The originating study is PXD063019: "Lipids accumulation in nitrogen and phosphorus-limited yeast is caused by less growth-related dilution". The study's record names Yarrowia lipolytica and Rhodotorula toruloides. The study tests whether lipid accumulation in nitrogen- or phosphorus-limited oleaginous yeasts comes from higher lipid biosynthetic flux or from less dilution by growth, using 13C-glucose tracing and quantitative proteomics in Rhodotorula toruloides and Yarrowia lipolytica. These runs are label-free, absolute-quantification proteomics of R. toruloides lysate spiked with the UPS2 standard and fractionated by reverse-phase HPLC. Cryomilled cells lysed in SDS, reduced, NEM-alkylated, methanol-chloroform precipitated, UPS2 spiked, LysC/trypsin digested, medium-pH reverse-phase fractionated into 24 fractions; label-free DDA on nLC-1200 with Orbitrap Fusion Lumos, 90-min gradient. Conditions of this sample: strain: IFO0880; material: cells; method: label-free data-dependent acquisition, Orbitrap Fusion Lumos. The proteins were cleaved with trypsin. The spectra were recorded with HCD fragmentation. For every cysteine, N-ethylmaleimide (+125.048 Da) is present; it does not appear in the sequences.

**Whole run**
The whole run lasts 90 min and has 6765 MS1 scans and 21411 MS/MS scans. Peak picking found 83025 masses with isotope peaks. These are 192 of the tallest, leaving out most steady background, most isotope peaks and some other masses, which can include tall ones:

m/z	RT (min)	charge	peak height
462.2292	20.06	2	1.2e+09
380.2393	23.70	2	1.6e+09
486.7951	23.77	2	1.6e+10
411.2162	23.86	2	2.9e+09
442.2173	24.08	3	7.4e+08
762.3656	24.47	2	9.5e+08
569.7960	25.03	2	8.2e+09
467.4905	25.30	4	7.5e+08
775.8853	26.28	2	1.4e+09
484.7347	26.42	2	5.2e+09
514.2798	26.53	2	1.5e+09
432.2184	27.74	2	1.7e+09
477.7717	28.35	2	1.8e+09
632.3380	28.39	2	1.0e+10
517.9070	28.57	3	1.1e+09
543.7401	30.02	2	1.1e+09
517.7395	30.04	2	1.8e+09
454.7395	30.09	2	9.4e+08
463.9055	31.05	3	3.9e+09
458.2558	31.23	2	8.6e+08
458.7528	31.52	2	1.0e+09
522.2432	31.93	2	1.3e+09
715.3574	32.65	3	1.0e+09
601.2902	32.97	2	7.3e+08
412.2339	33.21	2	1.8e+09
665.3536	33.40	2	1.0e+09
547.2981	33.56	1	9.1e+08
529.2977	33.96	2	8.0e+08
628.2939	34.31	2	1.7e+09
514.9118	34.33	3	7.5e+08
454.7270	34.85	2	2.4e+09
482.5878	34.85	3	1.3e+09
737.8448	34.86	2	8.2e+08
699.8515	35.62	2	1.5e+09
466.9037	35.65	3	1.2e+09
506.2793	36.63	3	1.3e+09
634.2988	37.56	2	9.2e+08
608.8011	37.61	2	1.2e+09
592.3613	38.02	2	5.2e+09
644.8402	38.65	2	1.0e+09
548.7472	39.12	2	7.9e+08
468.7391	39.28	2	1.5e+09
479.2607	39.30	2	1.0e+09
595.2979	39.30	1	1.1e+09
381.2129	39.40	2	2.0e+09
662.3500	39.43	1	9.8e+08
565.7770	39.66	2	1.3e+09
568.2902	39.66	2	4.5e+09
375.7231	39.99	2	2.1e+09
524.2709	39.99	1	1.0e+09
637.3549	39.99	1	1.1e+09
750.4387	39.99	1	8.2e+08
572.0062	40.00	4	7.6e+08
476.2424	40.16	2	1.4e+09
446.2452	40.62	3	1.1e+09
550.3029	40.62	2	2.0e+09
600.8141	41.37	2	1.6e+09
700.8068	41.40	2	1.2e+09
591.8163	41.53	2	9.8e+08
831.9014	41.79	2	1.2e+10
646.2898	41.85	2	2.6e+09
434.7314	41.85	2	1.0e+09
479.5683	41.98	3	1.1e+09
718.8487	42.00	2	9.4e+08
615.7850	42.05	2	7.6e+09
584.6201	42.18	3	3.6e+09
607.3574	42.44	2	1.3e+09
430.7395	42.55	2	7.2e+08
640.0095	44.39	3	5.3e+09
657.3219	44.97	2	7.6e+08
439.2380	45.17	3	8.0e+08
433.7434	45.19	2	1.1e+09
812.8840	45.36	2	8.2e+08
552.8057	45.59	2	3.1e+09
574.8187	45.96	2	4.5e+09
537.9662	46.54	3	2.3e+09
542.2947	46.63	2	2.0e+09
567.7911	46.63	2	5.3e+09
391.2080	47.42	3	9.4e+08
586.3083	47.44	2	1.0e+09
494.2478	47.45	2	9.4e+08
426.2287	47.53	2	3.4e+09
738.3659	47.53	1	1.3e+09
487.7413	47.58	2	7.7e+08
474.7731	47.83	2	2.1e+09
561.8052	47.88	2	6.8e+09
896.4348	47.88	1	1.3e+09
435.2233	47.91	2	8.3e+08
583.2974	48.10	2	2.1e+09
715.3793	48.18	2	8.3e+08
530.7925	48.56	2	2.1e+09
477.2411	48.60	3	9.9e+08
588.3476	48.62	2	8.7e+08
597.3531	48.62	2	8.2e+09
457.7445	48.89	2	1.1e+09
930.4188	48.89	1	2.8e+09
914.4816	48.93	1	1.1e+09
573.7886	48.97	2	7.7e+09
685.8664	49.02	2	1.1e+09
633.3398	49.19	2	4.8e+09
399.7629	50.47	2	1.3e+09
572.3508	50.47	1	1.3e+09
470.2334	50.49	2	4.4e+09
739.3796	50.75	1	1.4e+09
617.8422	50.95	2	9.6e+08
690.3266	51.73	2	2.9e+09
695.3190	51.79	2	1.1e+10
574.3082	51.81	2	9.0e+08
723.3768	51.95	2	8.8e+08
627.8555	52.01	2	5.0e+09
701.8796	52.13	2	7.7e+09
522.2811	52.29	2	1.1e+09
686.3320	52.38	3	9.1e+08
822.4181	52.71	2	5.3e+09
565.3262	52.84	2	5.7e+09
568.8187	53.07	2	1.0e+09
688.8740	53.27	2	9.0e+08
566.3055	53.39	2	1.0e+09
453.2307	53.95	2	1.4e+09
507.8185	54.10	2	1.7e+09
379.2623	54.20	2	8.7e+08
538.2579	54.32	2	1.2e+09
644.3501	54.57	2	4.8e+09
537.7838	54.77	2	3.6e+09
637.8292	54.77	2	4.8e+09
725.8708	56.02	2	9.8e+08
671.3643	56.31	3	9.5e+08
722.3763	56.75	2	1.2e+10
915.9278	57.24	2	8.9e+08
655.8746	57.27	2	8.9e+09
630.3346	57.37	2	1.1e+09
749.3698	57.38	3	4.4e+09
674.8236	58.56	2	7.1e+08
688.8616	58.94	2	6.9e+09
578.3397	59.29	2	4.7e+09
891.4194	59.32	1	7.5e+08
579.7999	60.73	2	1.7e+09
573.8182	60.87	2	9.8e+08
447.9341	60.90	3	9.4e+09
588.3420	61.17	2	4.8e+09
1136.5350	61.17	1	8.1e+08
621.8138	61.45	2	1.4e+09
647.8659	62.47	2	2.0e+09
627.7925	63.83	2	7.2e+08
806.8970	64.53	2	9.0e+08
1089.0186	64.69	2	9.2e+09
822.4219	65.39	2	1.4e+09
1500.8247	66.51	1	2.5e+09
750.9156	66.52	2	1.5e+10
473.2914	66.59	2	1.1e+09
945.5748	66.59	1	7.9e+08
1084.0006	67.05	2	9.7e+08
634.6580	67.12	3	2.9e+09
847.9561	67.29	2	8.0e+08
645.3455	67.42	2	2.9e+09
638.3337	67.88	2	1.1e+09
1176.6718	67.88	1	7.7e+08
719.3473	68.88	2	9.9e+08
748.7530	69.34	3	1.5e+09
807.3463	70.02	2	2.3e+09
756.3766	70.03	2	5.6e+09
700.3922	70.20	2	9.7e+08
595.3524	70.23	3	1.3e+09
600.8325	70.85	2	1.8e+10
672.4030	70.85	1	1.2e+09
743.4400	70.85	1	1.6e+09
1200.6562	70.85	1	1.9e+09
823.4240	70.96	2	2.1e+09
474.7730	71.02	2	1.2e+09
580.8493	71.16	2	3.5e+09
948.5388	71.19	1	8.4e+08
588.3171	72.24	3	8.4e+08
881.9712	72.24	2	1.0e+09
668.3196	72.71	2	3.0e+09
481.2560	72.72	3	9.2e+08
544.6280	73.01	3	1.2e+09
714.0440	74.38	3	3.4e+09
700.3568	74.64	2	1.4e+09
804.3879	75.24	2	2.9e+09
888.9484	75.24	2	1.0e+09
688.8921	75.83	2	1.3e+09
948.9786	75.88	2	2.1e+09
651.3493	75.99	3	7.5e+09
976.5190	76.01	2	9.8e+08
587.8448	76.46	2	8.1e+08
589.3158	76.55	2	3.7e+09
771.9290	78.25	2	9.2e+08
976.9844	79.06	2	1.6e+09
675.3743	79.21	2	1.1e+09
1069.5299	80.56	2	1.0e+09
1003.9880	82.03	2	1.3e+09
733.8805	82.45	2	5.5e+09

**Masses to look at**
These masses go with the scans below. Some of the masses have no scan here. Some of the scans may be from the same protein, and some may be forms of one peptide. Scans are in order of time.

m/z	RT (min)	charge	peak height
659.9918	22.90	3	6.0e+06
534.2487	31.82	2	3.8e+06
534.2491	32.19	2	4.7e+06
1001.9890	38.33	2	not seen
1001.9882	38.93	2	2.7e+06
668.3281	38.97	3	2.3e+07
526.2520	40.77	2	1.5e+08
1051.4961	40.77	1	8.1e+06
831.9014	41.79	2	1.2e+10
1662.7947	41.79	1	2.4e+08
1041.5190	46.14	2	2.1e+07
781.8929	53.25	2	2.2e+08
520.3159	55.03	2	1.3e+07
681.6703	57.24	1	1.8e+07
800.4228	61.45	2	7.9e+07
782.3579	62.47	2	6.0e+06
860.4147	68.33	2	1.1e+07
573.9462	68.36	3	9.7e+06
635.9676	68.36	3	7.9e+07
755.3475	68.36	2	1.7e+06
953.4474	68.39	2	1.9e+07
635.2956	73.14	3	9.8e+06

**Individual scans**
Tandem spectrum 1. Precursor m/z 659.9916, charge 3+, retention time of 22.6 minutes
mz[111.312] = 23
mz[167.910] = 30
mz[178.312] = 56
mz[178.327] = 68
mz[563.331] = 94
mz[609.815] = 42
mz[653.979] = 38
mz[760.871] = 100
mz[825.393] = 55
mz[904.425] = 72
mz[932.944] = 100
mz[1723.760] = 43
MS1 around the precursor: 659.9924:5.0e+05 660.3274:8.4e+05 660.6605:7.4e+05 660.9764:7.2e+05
Match: IGSAESQSSATSATHPPPPR [0.90]
Assignments:
- y5, 563.331
- y12++, 609.815
- y15++, 760.871
- y16++, 825.393
- y18++, 904.425
- y19++, 932.944
- precursor-H2O+++, 653.979

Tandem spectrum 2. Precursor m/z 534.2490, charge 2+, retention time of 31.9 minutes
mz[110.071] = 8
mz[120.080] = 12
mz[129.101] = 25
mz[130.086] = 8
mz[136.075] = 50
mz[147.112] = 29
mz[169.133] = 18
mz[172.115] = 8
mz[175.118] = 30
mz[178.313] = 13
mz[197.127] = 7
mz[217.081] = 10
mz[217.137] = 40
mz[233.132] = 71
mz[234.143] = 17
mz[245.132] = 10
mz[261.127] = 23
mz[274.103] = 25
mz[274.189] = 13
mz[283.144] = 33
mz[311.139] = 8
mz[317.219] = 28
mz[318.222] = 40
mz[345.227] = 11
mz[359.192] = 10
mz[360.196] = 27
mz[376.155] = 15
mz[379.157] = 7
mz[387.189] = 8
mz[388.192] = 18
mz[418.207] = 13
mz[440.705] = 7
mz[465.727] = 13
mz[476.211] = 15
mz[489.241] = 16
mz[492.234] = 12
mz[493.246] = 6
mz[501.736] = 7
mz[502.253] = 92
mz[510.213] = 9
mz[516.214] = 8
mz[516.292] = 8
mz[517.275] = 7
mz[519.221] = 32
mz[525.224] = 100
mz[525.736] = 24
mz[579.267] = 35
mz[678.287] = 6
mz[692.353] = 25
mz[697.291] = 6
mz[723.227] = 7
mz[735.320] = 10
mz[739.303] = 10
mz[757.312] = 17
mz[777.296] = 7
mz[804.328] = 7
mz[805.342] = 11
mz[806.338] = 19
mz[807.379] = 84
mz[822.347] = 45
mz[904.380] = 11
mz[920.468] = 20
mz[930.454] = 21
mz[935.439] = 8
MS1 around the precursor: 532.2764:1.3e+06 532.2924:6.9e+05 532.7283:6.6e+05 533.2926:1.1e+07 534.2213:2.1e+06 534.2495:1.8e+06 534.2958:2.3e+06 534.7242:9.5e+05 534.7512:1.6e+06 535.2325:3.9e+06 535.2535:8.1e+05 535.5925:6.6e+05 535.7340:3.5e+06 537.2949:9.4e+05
Match: M(ox)LDLSEESK [0.99]
Assignments:
- y1, 147.112
- y2, 234.143
- y4, 492.234
- y5, 579.267
- y6, 692.353
- y7, 807.379
- y8, 920.468
- b2, 261.127
- b3, 376.155
- b4, 489.241
- y1-H2O, 129.101
- y1-NH3, 130.086
- a2, 233.132
- precursor-CH4SO++, 502.253
- precursor-NH3++, 525.736

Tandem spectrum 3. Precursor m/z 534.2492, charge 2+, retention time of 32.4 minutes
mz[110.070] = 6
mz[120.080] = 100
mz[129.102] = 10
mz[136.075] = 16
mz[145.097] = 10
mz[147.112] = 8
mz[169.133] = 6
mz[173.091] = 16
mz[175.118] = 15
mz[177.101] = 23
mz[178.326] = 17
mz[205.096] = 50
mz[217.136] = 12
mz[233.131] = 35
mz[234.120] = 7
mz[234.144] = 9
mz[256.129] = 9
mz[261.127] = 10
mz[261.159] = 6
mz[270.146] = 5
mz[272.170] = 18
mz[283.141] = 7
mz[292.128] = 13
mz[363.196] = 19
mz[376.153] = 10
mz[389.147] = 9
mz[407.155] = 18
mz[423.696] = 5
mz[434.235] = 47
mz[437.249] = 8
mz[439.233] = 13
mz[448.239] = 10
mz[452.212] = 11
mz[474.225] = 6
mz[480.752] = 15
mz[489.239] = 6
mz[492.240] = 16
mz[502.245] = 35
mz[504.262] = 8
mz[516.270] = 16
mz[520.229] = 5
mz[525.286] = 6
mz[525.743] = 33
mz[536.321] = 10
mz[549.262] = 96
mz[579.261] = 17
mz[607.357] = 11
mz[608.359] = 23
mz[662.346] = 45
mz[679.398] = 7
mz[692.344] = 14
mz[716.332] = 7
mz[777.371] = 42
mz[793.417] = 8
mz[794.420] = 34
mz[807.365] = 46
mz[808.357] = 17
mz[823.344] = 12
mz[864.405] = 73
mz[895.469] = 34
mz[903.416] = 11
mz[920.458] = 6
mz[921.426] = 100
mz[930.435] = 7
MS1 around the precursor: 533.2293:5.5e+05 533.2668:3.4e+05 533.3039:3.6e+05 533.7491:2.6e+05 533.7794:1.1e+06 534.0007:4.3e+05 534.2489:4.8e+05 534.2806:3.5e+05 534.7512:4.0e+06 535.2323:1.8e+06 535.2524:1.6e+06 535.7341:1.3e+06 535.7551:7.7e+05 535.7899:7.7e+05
Same precursor as scan 2 and at about the same time. Shared peaks include scan 2's b3, b4, y1, y2, y5, y6, y7 and y8.
Match: M(ox)LDLSEESK [0.95]
Assignments:
- y1, 147.112
- y2, 234.144
- y5, 579.261
- y6, 692.344
- y7, 807.365
- y8, 920.458
- b2, 261.127
- b3, 376.153
- b4, 489.239
- y1-H2O, 129.102
- y4-H2O, 474.225
- y8-NH3, 903.416
- y8-NH3++, 452.212
- a2, 233.131
- precursor-NH3++, 525.743

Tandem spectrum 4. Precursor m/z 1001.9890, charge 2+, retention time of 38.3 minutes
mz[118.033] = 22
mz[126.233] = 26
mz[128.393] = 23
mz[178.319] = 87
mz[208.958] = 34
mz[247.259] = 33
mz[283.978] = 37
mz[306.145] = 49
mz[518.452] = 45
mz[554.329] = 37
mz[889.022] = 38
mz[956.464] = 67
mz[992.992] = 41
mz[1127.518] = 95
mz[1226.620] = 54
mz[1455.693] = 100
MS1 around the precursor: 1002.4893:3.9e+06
Match: AAYLETQVGNPEGADKPN(deam)K [0.60]; something else [0.40]
Assignments:
- y9, 956.464
- y11, 1127.518
- y12, 1226.620
- y14, 1455.693
- b3, 306.145
- precursor-H2O++, 992.992

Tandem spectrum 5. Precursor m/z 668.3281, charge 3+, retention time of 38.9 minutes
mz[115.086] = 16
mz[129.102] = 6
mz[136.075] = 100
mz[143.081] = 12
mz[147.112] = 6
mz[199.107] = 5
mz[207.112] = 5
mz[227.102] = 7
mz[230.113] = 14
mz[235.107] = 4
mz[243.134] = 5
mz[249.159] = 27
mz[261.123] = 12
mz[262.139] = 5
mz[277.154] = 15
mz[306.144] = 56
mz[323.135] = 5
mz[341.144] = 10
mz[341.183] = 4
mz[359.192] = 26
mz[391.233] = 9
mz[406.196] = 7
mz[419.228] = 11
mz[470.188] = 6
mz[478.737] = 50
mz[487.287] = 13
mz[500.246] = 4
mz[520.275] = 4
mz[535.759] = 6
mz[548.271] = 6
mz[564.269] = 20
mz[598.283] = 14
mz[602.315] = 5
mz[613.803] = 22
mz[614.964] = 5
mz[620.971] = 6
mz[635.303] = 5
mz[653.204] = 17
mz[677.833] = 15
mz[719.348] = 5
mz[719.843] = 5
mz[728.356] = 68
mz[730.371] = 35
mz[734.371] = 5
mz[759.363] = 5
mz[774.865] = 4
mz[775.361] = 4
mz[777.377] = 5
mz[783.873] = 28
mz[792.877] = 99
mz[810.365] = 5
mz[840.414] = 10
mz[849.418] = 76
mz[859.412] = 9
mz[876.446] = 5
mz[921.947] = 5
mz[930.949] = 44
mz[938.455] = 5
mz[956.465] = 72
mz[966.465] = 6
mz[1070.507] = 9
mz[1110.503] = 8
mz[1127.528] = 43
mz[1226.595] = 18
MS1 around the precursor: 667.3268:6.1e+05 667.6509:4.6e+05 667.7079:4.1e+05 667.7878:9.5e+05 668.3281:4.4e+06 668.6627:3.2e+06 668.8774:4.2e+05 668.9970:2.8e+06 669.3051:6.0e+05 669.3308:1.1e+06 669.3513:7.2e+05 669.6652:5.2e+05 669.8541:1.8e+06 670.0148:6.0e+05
Match: AAYLETQVGNPEGADKPN(deam)K [0.99]
Assignments:
- y1, 147.112
- y2, 262.139
- y3, 359.192
- y4, 487.287
- y5, 602.315
- y7, 730.371
- y8, 859.412
- y9, 956.465
- y9++, 478.737
- y10, 1070.507
- y10++, 535.759
- y11, 1127.528
- y11++, 564.269
- y12, 1226.595
- y12++, 613.803
- y13++, 677.833
- y14++, 728.356
- y15++, 792.877
- y16++, 849.418
- y17++, 930.949
- y17+++, 620.971
- y18++, 966.465
- b2, 143.081
- b3, 306.144
- b4, 419.228
- b5, 548.271
- b7, 777.377
- b8, 876.446
- y1-H2O, 129.102
- y3-H2O, 341.183
- y9-H2O, 938.455
- y11-NH3, 1110.503
- y14-H2O++, 719.348
- y14-NH3++, 719.843
- y15-H2O++, 783.873
- y16-H2O++, 840.414
- y17-H2O++, 921.947
- b7-H2O, 759.363
- a2, 115.086
- a4, 391.233
- a5, 520.275
- internal PE-CO, 199.107
- internal AY-CO, 207.112
- internal PE, 227.102
- internal TQ, 230.113
- internal AY, 235.107
- internal LE, 243.134
- internal YL-CO, 249.159
- internal YL, 277.154
- internal NPE-H2O, 323.135
- internal NPE, 341.144
- internal YLE, 406.196
- internal PEGAD, 470.188
- internal PEGADK, 598.283
- imm. Y, 136.075

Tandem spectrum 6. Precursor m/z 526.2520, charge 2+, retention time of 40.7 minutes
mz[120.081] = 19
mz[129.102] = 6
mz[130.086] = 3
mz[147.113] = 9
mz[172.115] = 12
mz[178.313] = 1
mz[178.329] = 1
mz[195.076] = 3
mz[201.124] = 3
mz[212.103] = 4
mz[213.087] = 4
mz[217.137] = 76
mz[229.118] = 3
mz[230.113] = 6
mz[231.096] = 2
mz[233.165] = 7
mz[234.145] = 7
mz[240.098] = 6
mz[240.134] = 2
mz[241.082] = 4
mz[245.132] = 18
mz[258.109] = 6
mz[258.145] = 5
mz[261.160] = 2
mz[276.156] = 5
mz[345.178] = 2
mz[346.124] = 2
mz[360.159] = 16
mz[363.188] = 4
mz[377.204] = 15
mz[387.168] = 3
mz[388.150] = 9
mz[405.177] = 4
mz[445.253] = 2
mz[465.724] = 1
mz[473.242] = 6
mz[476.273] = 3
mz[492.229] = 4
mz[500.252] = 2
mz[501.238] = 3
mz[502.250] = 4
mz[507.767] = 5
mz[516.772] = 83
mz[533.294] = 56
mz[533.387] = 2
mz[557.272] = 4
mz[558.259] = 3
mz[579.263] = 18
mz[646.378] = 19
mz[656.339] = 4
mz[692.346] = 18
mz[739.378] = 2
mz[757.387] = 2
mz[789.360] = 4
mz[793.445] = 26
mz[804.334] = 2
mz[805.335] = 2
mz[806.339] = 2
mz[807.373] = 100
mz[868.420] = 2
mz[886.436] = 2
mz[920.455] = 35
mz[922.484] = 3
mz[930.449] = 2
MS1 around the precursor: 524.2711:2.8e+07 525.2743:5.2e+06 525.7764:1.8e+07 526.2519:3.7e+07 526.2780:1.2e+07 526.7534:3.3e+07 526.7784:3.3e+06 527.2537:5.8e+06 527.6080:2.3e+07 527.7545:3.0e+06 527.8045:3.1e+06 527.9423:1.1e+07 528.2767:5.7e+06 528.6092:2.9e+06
Compared with scan 2, the neutral mass is about 15.99 Da lighter. Shared peaks include that scan's y1, y2, y4, y5, y6, y7 and y8. Moved by the same mass: that scan's b2 to 245.132, b3 to 360.159, b4 to 473.242.
Match: MLDLSEESK [0.99]
Assignments:
- y1, 147.113
- y2, 234.145
- y3, 363.188
- y4, 492.229
- y5, 579.263
- y6, 692.346
- y7, 807.373
- y8, 920.455
- b2, 245.132
- b3, 360.159
- b4, 473.242
- y1-H2O, 129.102
- y1-NH3, 130.086
- y3-H2O, 345.178
- y7-H2O, 789.360
- a2, 217.137
- internal LS, 201.124
- internal LD, 229.118
- internal SEE, 346.124

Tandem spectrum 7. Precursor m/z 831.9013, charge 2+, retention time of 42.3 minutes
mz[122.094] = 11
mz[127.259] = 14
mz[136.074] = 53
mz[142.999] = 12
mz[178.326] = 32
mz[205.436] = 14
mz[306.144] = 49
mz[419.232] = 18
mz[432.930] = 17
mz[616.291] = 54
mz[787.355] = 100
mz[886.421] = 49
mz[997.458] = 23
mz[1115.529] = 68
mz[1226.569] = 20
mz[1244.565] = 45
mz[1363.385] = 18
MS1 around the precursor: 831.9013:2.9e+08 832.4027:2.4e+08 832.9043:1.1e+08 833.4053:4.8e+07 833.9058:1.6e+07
Compared with scan 5, this peptide measures about 340.17 Da lighter. Shared peaks include scan 5's b3 and b4. Shifted by that mass: scan 5's y9 to 616.291 (y6 here), y11 to 787.355 (y8 here), y12 to 886.421 (y9 here).
Match: AAYLETQVGNPEGADK [0.90]
Assignments:
- y6, 616.291
- y8, 787.355
- y9, 886.421
- y11, 1115.529
- y12, 1244.565
- b3, 306.144
- b4, 419.232
- y10-NH3, 997.458
- y12-H2O, 1226.569
- imm. Y, 136.074

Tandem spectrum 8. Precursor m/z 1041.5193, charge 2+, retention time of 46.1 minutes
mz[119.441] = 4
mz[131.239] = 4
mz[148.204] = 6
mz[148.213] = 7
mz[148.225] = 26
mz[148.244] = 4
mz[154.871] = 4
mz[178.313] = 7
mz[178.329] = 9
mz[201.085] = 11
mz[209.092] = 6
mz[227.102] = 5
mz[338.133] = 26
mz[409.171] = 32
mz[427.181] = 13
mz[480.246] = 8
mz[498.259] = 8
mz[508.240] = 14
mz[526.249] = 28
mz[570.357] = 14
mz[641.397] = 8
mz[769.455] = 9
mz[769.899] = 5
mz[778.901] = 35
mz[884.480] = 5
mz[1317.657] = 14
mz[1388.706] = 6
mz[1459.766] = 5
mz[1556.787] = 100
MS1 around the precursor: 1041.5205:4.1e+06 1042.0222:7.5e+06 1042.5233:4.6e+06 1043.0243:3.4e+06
Match: EPEAVPAASTSGTN(deam)GAAPALAAK [0.90]
Assignments:
- y6, 570.357
- y7, 641.397
- y9, 769.455
- y10, 884.480
- y15, 1317.657
- y16, 1388.706
- y18, 1556.787
- y18++, 778.901
- b2, 227.102
- b4, 427.181
- b5, 526.249
- y18-H2O++, 769.899
- b2-H2O, 209.092
- b3-H2O, 338.133
- b4-H2O, 409.171
- b5-H2O, 508.240
- internal EA, 201.085

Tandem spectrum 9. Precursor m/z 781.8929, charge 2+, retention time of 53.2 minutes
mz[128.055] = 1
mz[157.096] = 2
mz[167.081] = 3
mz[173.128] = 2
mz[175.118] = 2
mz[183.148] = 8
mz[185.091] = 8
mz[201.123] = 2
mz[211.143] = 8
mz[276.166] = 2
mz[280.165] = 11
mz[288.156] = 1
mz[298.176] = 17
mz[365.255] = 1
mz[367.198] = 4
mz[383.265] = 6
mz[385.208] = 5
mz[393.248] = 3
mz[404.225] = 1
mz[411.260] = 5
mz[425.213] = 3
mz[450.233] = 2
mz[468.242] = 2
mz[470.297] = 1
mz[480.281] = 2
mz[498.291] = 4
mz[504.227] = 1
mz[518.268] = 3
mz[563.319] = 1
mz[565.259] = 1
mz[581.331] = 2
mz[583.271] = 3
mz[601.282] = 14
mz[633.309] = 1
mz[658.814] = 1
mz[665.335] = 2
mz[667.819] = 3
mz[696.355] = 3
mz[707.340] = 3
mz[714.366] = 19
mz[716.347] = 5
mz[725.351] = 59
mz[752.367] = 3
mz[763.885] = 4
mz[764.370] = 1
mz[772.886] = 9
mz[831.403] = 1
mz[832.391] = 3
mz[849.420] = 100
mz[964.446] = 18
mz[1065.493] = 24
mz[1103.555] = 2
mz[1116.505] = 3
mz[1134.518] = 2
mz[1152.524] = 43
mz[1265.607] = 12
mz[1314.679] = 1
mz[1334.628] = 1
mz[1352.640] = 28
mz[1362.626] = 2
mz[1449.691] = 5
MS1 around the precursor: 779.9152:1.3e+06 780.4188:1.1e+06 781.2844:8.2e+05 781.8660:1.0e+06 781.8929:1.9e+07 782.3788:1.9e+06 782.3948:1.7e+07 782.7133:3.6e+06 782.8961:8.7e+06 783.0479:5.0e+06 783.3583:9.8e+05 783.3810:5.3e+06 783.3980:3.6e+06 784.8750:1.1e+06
Match: IPSLSTDPSFNQTR [0.99]
Assignments:
- y1, 175.118
- y2, 276.166
- y3, 404.225
- y4, 518.268
- y5, 665.335
- y6, 752.367
- y7, 849.420
- y7++, 425.213
- y8, 964.446
- y9, 1065.493
- y10, 1152.524
- y11, 1265.607
- y11++, 633.309
- y12, 1352.640
- y13, 1449.691
- y13++, 725.351
- b2, 211.143
- b3, 298.176
- b4, 411.260
- b5, 498.291
- b7, 714.366
- y7-H2O, 831.403
- y7-NH3, 832.391
- y10-H2O, 1134.518
- y12-H2O, 1334.628
- y12-H2O++, 667.819
- y13-H2O++, 716.347
- b3-H2O, 280.165
- b4-H2O, 393.248
- b5-H2O, 480.281
- b6-H2O, 581.331
- b7-H2O, 696.355
- a2, 183.148
- a4, 383.265
- a5, 470.297
- precursor-H2O++, 772.886
- internal PS-CO, 157.096
- internal PS-H2O, 167.081
- internal SL-CO, 173.128
- internal PS, 185.091
- internal SL, 201.123
- internal SLS, 288.156
- internal PSLS, 385.208
- internal PSLSTD, 601.282

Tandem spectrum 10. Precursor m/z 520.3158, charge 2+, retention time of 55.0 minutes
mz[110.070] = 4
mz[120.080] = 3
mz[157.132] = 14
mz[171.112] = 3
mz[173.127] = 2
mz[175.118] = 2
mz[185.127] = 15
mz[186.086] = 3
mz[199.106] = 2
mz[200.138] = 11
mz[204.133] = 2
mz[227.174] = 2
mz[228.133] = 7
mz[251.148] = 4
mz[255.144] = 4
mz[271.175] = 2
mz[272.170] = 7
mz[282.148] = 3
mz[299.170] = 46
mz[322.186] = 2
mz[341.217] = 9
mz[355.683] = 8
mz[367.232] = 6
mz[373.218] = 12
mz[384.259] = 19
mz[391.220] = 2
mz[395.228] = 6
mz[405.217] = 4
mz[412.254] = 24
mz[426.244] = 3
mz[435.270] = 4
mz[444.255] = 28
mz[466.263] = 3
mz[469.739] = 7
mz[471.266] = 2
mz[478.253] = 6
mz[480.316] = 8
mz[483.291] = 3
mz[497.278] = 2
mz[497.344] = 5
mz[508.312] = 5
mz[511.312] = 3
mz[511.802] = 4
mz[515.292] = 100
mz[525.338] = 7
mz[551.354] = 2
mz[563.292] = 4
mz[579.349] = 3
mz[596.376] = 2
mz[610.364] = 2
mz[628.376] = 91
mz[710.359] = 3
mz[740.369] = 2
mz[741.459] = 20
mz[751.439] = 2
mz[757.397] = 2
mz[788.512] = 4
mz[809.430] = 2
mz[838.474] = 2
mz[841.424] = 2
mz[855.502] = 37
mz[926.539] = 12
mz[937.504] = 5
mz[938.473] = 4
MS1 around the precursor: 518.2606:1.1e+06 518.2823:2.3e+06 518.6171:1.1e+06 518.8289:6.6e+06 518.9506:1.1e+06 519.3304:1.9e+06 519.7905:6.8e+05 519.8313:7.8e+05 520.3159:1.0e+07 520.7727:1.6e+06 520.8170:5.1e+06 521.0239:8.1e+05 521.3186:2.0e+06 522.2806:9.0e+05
Match: LANLLAATPR [0.99]
Assignments:
- y1, 175.118
- y2, 272.170
- y3, 373.218
- y4, 444.255
- y5, 515.292
- y6, 628.376
- y7, 741.459
- y8, 855.502
- y9, 926.539
- b2, 185.127
- b3, 299.170
- b4, 412.254
- b5, 525.338
- b6, 596.376
- y2-NH3, 255.144
- y4-H2O, 426.244
- y5-H2O, 497.278
- y6-H2O, 610.364
- y8-NH3, 838.474
- b4-NH3, 395.228
- b5-NH3, 508.312
- b6-NH3, 579.349
- b8-NH3, 751.439
- a2, 157.132
- a3, 271.175
- a4, 384.259
- a5, 497.344
- precursor-H2O++, 511.312
- precursor-NH3++, 511.802
- internal TP-CO, 171.112
- internal AN, 186.086
- internal TP, 199.106
- internal NL-CO, 200.138
- internal LL, 227.174
- internal NL, 228.133
- internal NLL, 341.217

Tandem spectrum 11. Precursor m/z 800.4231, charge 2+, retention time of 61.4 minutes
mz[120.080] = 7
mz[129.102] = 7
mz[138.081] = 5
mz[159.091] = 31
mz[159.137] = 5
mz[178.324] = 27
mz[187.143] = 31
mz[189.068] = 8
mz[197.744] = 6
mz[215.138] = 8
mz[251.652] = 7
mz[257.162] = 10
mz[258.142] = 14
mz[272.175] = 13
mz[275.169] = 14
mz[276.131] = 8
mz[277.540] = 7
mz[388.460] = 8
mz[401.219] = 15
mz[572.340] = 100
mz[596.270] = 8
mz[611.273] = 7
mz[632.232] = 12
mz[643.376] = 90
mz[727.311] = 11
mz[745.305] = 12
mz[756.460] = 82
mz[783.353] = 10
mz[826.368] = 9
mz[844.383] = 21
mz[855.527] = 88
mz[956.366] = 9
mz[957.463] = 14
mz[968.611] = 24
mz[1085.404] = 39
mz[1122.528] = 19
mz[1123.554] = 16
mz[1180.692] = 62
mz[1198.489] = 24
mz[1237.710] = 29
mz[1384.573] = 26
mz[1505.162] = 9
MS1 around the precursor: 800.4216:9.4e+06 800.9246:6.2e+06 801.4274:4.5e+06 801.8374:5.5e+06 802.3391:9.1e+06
Match: MGSSGPDIVIAPSIQK [0.99]
Assignments:
- y2, 275.169
- y5, 572.340
- y6, 643.376
- y7, 756.460
- y8, 855.527
- y9, 968.611
- y11, 1180.692
- y12, 1237.710
- b2, 189.068
- b7, 632.232
- b9, 844.383
- b10, 957.463
- y1-H2O, 129.102
- y2-H2O, 257.162
- y2-NH3, 258.142
- b8-H2O, 727.311
- b9-H2O, 826.368

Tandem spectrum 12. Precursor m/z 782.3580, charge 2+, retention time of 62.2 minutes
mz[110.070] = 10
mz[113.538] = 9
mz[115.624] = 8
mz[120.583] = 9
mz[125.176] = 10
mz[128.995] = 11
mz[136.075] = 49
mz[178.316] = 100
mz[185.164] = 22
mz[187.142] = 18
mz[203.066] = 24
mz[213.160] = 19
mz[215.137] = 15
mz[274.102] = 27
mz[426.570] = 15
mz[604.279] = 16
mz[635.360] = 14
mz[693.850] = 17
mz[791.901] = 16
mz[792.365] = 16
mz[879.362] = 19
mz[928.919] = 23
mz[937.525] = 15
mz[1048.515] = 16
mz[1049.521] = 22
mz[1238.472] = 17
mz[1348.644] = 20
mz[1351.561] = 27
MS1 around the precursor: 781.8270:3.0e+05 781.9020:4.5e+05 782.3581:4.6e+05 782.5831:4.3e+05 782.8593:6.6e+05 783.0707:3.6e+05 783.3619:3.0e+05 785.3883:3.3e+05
Match: IVLDDESAGGCGFR [0.60]; something else [0.40]
Assignments:
- y8, 879.362
- y11, 1238.472
- y12, 1351.561
- b2, 213.160
- a2, 185.164

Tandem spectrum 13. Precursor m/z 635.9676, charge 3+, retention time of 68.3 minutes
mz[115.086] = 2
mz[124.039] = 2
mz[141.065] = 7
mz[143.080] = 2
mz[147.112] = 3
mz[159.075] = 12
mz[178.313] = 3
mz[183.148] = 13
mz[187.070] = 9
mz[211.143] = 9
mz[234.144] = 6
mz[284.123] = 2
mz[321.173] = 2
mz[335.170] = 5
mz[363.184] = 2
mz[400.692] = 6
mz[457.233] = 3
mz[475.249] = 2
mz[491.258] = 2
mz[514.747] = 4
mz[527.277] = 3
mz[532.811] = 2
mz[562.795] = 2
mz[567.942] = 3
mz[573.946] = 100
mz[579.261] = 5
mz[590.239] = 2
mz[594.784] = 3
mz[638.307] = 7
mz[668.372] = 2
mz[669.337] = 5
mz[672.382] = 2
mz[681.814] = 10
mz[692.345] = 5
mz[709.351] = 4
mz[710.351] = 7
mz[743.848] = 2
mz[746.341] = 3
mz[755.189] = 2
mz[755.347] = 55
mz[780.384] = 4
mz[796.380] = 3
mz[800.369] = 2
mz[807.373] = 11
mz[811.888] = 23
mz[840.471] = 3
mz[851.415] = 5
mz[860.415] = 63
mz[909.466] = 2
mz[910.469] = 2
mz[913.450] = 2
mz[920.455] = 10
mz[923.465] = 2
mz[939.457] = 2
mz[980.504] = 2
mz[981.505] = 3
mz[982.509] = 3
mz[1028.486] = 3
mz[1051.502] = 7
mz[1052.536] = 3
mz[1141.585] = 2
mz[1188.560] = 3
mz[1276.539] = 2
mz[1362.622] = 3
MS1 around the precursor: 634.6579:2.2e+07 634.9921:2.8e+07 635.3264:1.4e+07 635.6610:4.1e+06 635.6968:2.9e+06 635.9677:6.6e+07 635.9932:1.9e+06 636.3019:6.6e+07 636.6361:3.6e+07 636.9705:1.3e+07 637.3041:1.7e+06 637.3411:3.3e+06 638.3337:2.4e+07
Compared with scan 6, this peptide measures about 854.39 Da heavier. Shared peaks include that scan's y1, y2, y3, y5, y6, y7 and y8.
Match: GEPLFSSHMLDLSEESK [0.99]
Assignments:
- y1, 147.112
- y2, 234.144
- y3, 363.184
- y5, 579.261
- y6, 692.345
- y7, 807.373
- y8, 920.455
- y9, 1051.502
- y10, 1188.560
- y10++, 594.784
- y12, 1362.622
- y12++, 681.814
- y13++, 755.347
- y14++, 811.888
- y15++, 860.415
- y15+++, 573.946
- b2, 187.070
- b3, 284.123
- y13-H2O++, 746.341
- y15-H2O++, 851.415
- a2, 159.075
- internal PL-CO, 183.148
- internal PL, 211.143
- internal PLFSSH, 669.337
Looks chimeric with: SELSHELIAAAAAYEAQK (3+, m/z 634.66): y4 475.249, y6 709.351, y7 780.384, b7 796.380, b8 909.466, b9 980.504

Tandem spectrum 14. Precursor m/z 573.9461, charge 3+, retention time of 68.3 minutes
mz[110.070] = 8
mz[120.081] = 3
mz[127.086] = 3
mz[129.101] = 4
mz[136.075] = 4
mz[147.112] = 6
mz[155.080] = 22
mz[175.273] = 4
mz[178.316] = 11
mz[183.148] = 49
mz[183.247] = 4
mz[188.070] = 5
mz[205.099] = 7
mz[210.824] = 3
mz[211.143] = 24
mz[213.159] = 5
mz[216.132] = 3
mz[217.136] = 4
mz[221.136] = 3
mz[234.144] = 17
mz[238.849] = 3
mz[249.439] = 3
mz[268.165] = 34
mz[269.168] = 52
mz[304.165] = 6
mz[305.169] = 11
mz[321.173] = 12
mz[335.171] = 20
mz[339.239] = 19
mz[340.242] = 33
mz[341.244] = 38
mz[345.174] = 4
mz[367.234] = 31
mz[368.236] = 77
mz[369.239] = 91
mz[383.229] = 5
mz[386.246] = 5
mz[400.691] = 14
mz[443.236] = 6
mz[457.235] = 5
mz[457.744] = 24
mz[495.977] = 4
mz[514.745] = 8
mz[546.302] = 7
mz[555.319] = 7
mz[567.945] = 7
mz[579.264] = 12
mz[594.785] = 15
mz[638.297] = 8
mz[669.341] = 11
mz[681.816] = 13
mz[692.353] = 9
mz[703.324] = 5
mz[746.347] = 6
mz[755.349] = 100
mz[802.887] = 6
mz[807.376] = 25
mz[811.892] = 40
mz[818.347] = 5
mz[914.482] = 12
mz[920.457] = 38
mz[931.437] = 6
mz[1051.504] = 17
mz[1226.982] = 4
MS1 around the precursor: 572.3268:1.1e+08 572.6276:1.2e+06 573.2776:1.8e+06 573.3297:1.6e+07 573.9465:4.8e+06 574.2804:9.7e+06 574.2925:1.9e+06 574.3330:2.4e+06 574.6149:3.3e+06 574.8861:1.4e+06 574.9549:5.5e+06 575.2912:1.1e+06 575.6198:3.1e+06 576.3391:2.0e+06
Against scan 13, the neutral mass is about 186.06 Da lighter. The two peak together, so the shorter may have broken off the longer in the ion source. The peaks in common include that scan's y6, y7, y8, y9, y10++, y12++, y13++ and y14++.
Match: PLFSSHMLDLSEESK [0.99]
Assignments:
- y1, 147.112
- y2, 234.144
- y5, 579.264
- y6, 692.353
- y7, 807.376
- y8, 920.457
- y9, 1051.504
- y10++, 594.785
- y11++, 638.297
- y12++, 681.816
- y13++, 755.349
- y14++, 811.892
- b2, 211.143
- b6, 669.341
- b6++, 335.171
- b7++, 400.691
- b8++, 457.235
- b9++, 514.745
- y1-H2O, 129.101
- y2-H2O, 216.132
- y3-H2O, 345.174
- y13-H2O++, 746.347
- y14-H2O++, 802.887
- a2, 183.148
- precursor-H2O+++, 567.945
- imm. H, 110.070
- imm. F, 120.081

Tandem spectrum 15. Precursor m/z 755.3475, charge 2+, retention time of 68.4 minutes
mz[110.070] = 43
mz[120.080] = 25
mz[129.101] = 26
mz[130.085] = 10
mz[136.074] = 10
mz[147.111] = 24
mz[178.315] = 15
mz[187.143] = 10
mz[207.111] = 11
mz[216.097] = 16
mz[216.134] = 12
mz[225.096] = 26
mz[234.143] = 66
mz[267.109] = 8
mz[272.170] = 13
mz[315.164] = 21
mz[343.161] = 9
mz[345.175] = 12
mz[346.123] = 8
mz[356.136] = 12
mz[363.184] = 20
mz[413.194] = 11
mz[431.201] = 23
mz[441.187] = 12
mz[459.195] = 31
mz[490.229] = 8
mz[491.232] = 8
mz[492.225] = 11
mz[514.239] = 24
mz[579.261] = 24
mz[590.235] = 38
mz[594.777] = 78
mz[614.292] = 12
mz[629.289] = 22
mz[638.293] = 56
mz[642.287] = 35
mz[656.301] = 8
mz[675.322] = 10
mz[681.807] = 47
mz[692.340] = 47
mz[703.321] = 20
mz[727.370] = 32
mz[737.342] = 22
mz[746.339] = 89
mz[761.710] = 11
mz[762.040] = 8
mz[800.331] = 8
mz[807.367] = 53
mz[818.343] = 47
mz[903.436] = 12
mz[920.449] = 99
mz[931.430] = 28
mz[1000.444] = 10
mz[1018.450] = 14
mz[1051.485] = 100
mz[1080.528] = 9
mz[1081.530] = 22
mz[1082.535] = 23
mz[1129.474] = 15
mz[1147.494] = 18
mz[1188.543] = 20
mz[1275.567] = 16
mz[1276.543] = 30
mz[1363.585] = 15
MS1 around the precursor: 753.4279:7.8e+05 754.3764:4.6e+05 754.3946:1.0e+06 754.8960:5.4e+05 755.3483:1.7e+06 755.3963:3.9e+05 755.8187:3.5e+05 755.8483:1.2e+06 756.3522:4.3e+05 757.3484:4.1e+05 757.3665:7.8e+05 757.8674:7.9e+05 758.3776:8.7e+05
Against scan 14, this peptide measures about 210.14 Da lighter. The two peak together, so the shorter may have broken off the longer in the ion source. Shared peaks include that scan's y5, y6, y7, y8, y9, y10++, y11++ and y12++. Shifted by that mass: that scan's b6 to 459.195 (b4 here).
Match: FSSHMLDLSEESK [0.99]
Assignments:
- y1, 147.111
- y2, 234.143
- y3, 363.184
- y4, 492.225
- y5, 579.261
- y6, 692.340
- y7, 807.367
- y8, 920.449
- y9, 1051.485
- y10, 1188.543
- y10++, 594.777
- y11, 1275.567
- y11++, 638.293
- y12++, 681.807
- b4, 459.195
- b5, 590.235
- b6, 703.321
- b7, 818.343
- b8, 931.430
- b9, 1018.450
- b10, 1147.494
- b11, 1276.543
- b12, 1363.585
- y1-H2O, 129.101
- y1-NH3, 130.085
- y2-H2O, 216.134
- y3-H2O, 345.175
- y11-H2O++, 629.289
- b4-H2O, 441.187
- b6-H2O++, 343.161
- b7-H2O, 800.331
- b9-H2O, 1000.444
- a2, 207.111
- a4, 431.201
- a6, 675.322
- a8, 903.436
- precursor-H2O++, 746.339
- internal SH, 225.096
- internal SEE, 346.123
- internal SHM, 356.136
- imm. H, 110.070
- imm. F, 120.080

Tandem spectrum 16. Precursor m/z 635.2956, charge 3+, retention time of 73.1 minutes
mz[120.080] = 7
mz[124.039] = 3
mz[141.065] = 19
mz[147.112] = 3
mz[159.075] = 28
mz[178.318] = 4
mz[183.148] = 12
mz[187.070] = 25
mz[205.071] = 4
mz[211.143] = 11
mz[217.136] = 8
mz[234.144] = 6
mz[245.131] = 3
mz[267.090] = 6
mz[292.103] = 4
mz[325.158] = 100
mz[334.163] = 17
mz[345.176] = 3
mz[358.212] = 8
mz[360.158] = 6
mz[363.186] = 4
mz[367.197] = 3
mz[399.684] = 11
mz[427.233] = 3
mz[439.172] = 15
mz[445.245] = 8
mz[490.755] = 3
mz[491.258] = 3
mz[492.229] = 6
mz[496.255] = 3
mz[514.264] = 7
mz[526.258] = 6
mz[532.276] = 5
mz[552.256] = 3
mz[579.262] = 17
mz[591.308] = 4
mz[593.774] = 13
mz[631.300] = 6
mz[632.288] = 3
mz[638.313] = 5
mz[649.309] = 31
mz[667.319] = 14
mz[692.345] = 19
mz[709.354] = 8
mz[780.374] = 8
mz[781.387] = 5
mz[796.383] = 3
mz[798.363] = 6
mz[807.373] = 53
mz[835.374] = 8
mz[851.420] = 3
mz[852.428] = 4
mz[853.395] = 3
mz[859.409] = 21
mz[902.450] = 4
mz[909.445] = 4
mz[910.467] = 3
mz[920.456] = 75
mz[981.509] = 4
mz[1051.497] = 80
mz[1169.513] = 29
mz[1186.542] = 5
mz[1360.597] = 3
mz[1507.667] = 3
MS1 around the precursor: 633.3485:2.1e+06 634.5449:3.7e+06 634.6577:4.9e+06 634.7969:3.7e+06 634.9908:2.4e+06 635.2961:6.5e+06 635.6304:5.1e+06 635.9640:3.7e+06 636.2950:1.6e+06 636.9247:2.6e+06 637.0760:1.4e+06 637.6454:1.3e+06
Match: no peptide assigned

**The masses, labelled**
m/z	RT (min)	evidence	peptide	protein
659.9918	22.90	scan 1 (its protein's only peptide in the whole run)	IGSAESQSSATSATHPPPPR	Uncharacterized protein (A0A2T0A4V2) (rests on one peptide)
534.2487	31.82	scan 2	M(ox)LDLSEESK	fructose-bisphosphate aldolase (A0A0K3CGG0)
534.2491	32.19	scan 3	M(ox)LDLSEESK	fructose-bisphosphate aldolase (A0A0K3CGG0)
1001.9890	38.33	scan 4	AAYLETQVGNPEGADKPN(deam)K (uncertain)	fructose-bisphosphate aldolase (A0A0K3CGG0), if the peptide is right
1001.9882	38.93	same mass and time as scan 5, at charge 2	AAYLETQVGNPEGADKPN(deam)K	fructose-bisphosphate aldolase (A0A0K3CGG0)
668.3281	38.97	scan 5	AAYLETQVGNPEGADKPN(deam)K	fructose-bisphosphate aldolase (A0A0K3CGG0)
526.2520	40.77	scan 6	MLDLSEESK	fructose-bisphosphate aldolase (A0A0K3CGG0)
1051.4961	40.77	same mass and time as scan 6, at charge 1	MLDLSEESK	fructose-bisphosphate aldolase (A0A0K3CGG0)
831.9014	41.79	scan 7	AAYLETQVGNPEGADK	fructose-bisphosphate aldolase (A0A0K3CGG0)
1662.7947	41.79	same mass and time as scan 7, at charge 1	AAYLETQVGNPEGADK	fructose-bisphosphate aldolase (A0A0K3CGG0)
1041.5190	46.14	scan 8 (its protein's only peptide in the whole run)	EPEAVPAASTSGTN(deam)GAAPALAAK	DNA polymerase epsilon subunit D (A0A2T0AF65) (rests on one peptide)
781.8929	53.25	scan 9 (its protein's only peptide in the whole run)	IPSLSTDPSFNQTR	BY PROTMAP: gi|472586206|gb|EMS23734.1| MOSC domain containing protein [Rhodosporidium toruloides NP11] gi|647397708|emb|CDR40944.1| RHTO0S05e09406g1_1 [Rhodosporidium toruloides] (A0A0K3CMM1) (rests on one peptide)
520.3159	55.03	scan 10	LANLLAATPR	DNA polymerase alpha subunit B (A0A0K3C3I5)
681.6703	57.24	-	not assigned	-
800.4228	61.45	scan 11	MGSSGPDIVIAPSIQK	DNA polymerase alpha subunit B (A0A0K3C3I5)
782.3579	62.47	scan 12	IVLDDESAGGCGFR (uncertain)	3-isopropylmalate dehydrogenase (A0A0K3CAD4), if the peptide is right
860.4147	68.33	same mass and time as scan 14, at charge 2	PLFSSHMLDLSEESK	fructose-bisphosphate aldolase (A0A0K3CGG0)
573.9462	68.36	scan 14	PLFSSHMLDLSEESK	fructose-bisphosphate aldolase (A0A0K3CGG0)
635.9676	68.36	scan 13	GEPLFSSHMLDLSEESK	fructose-bisphosphate aldolase (A0A0K3CGG0)
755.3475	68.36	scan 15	FSSHMLDLSEESK	fructose-bisphosphate aldolase (A0A0K3CGG0)
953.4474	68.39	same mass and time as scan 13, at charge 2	GEPLFSSHMLDLSEESK	fructose-bisphosphate aldolase (A0A0K3CGG0)
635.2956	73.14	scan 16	not assigned	-

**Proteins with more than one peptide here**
- Scans 2, 3, 5, 6, 7, 13, 14 and 15: 6 peptides of fructose-bisphosphate aldolase (FGENESH: predicted gene_7.294, A0A0K3CGG0). These scans cover residues 480-496 and 654-672 of its 705 residues. Scan 4 may belong here too.
- Scans 10 and 11: 2 peptides of DNA polymerase alpha subunit B (FGENESH: predicted gene_1.15, A0A0K3C3I5). These scans cover residues 366-375 and 508-523 of its 599 residues.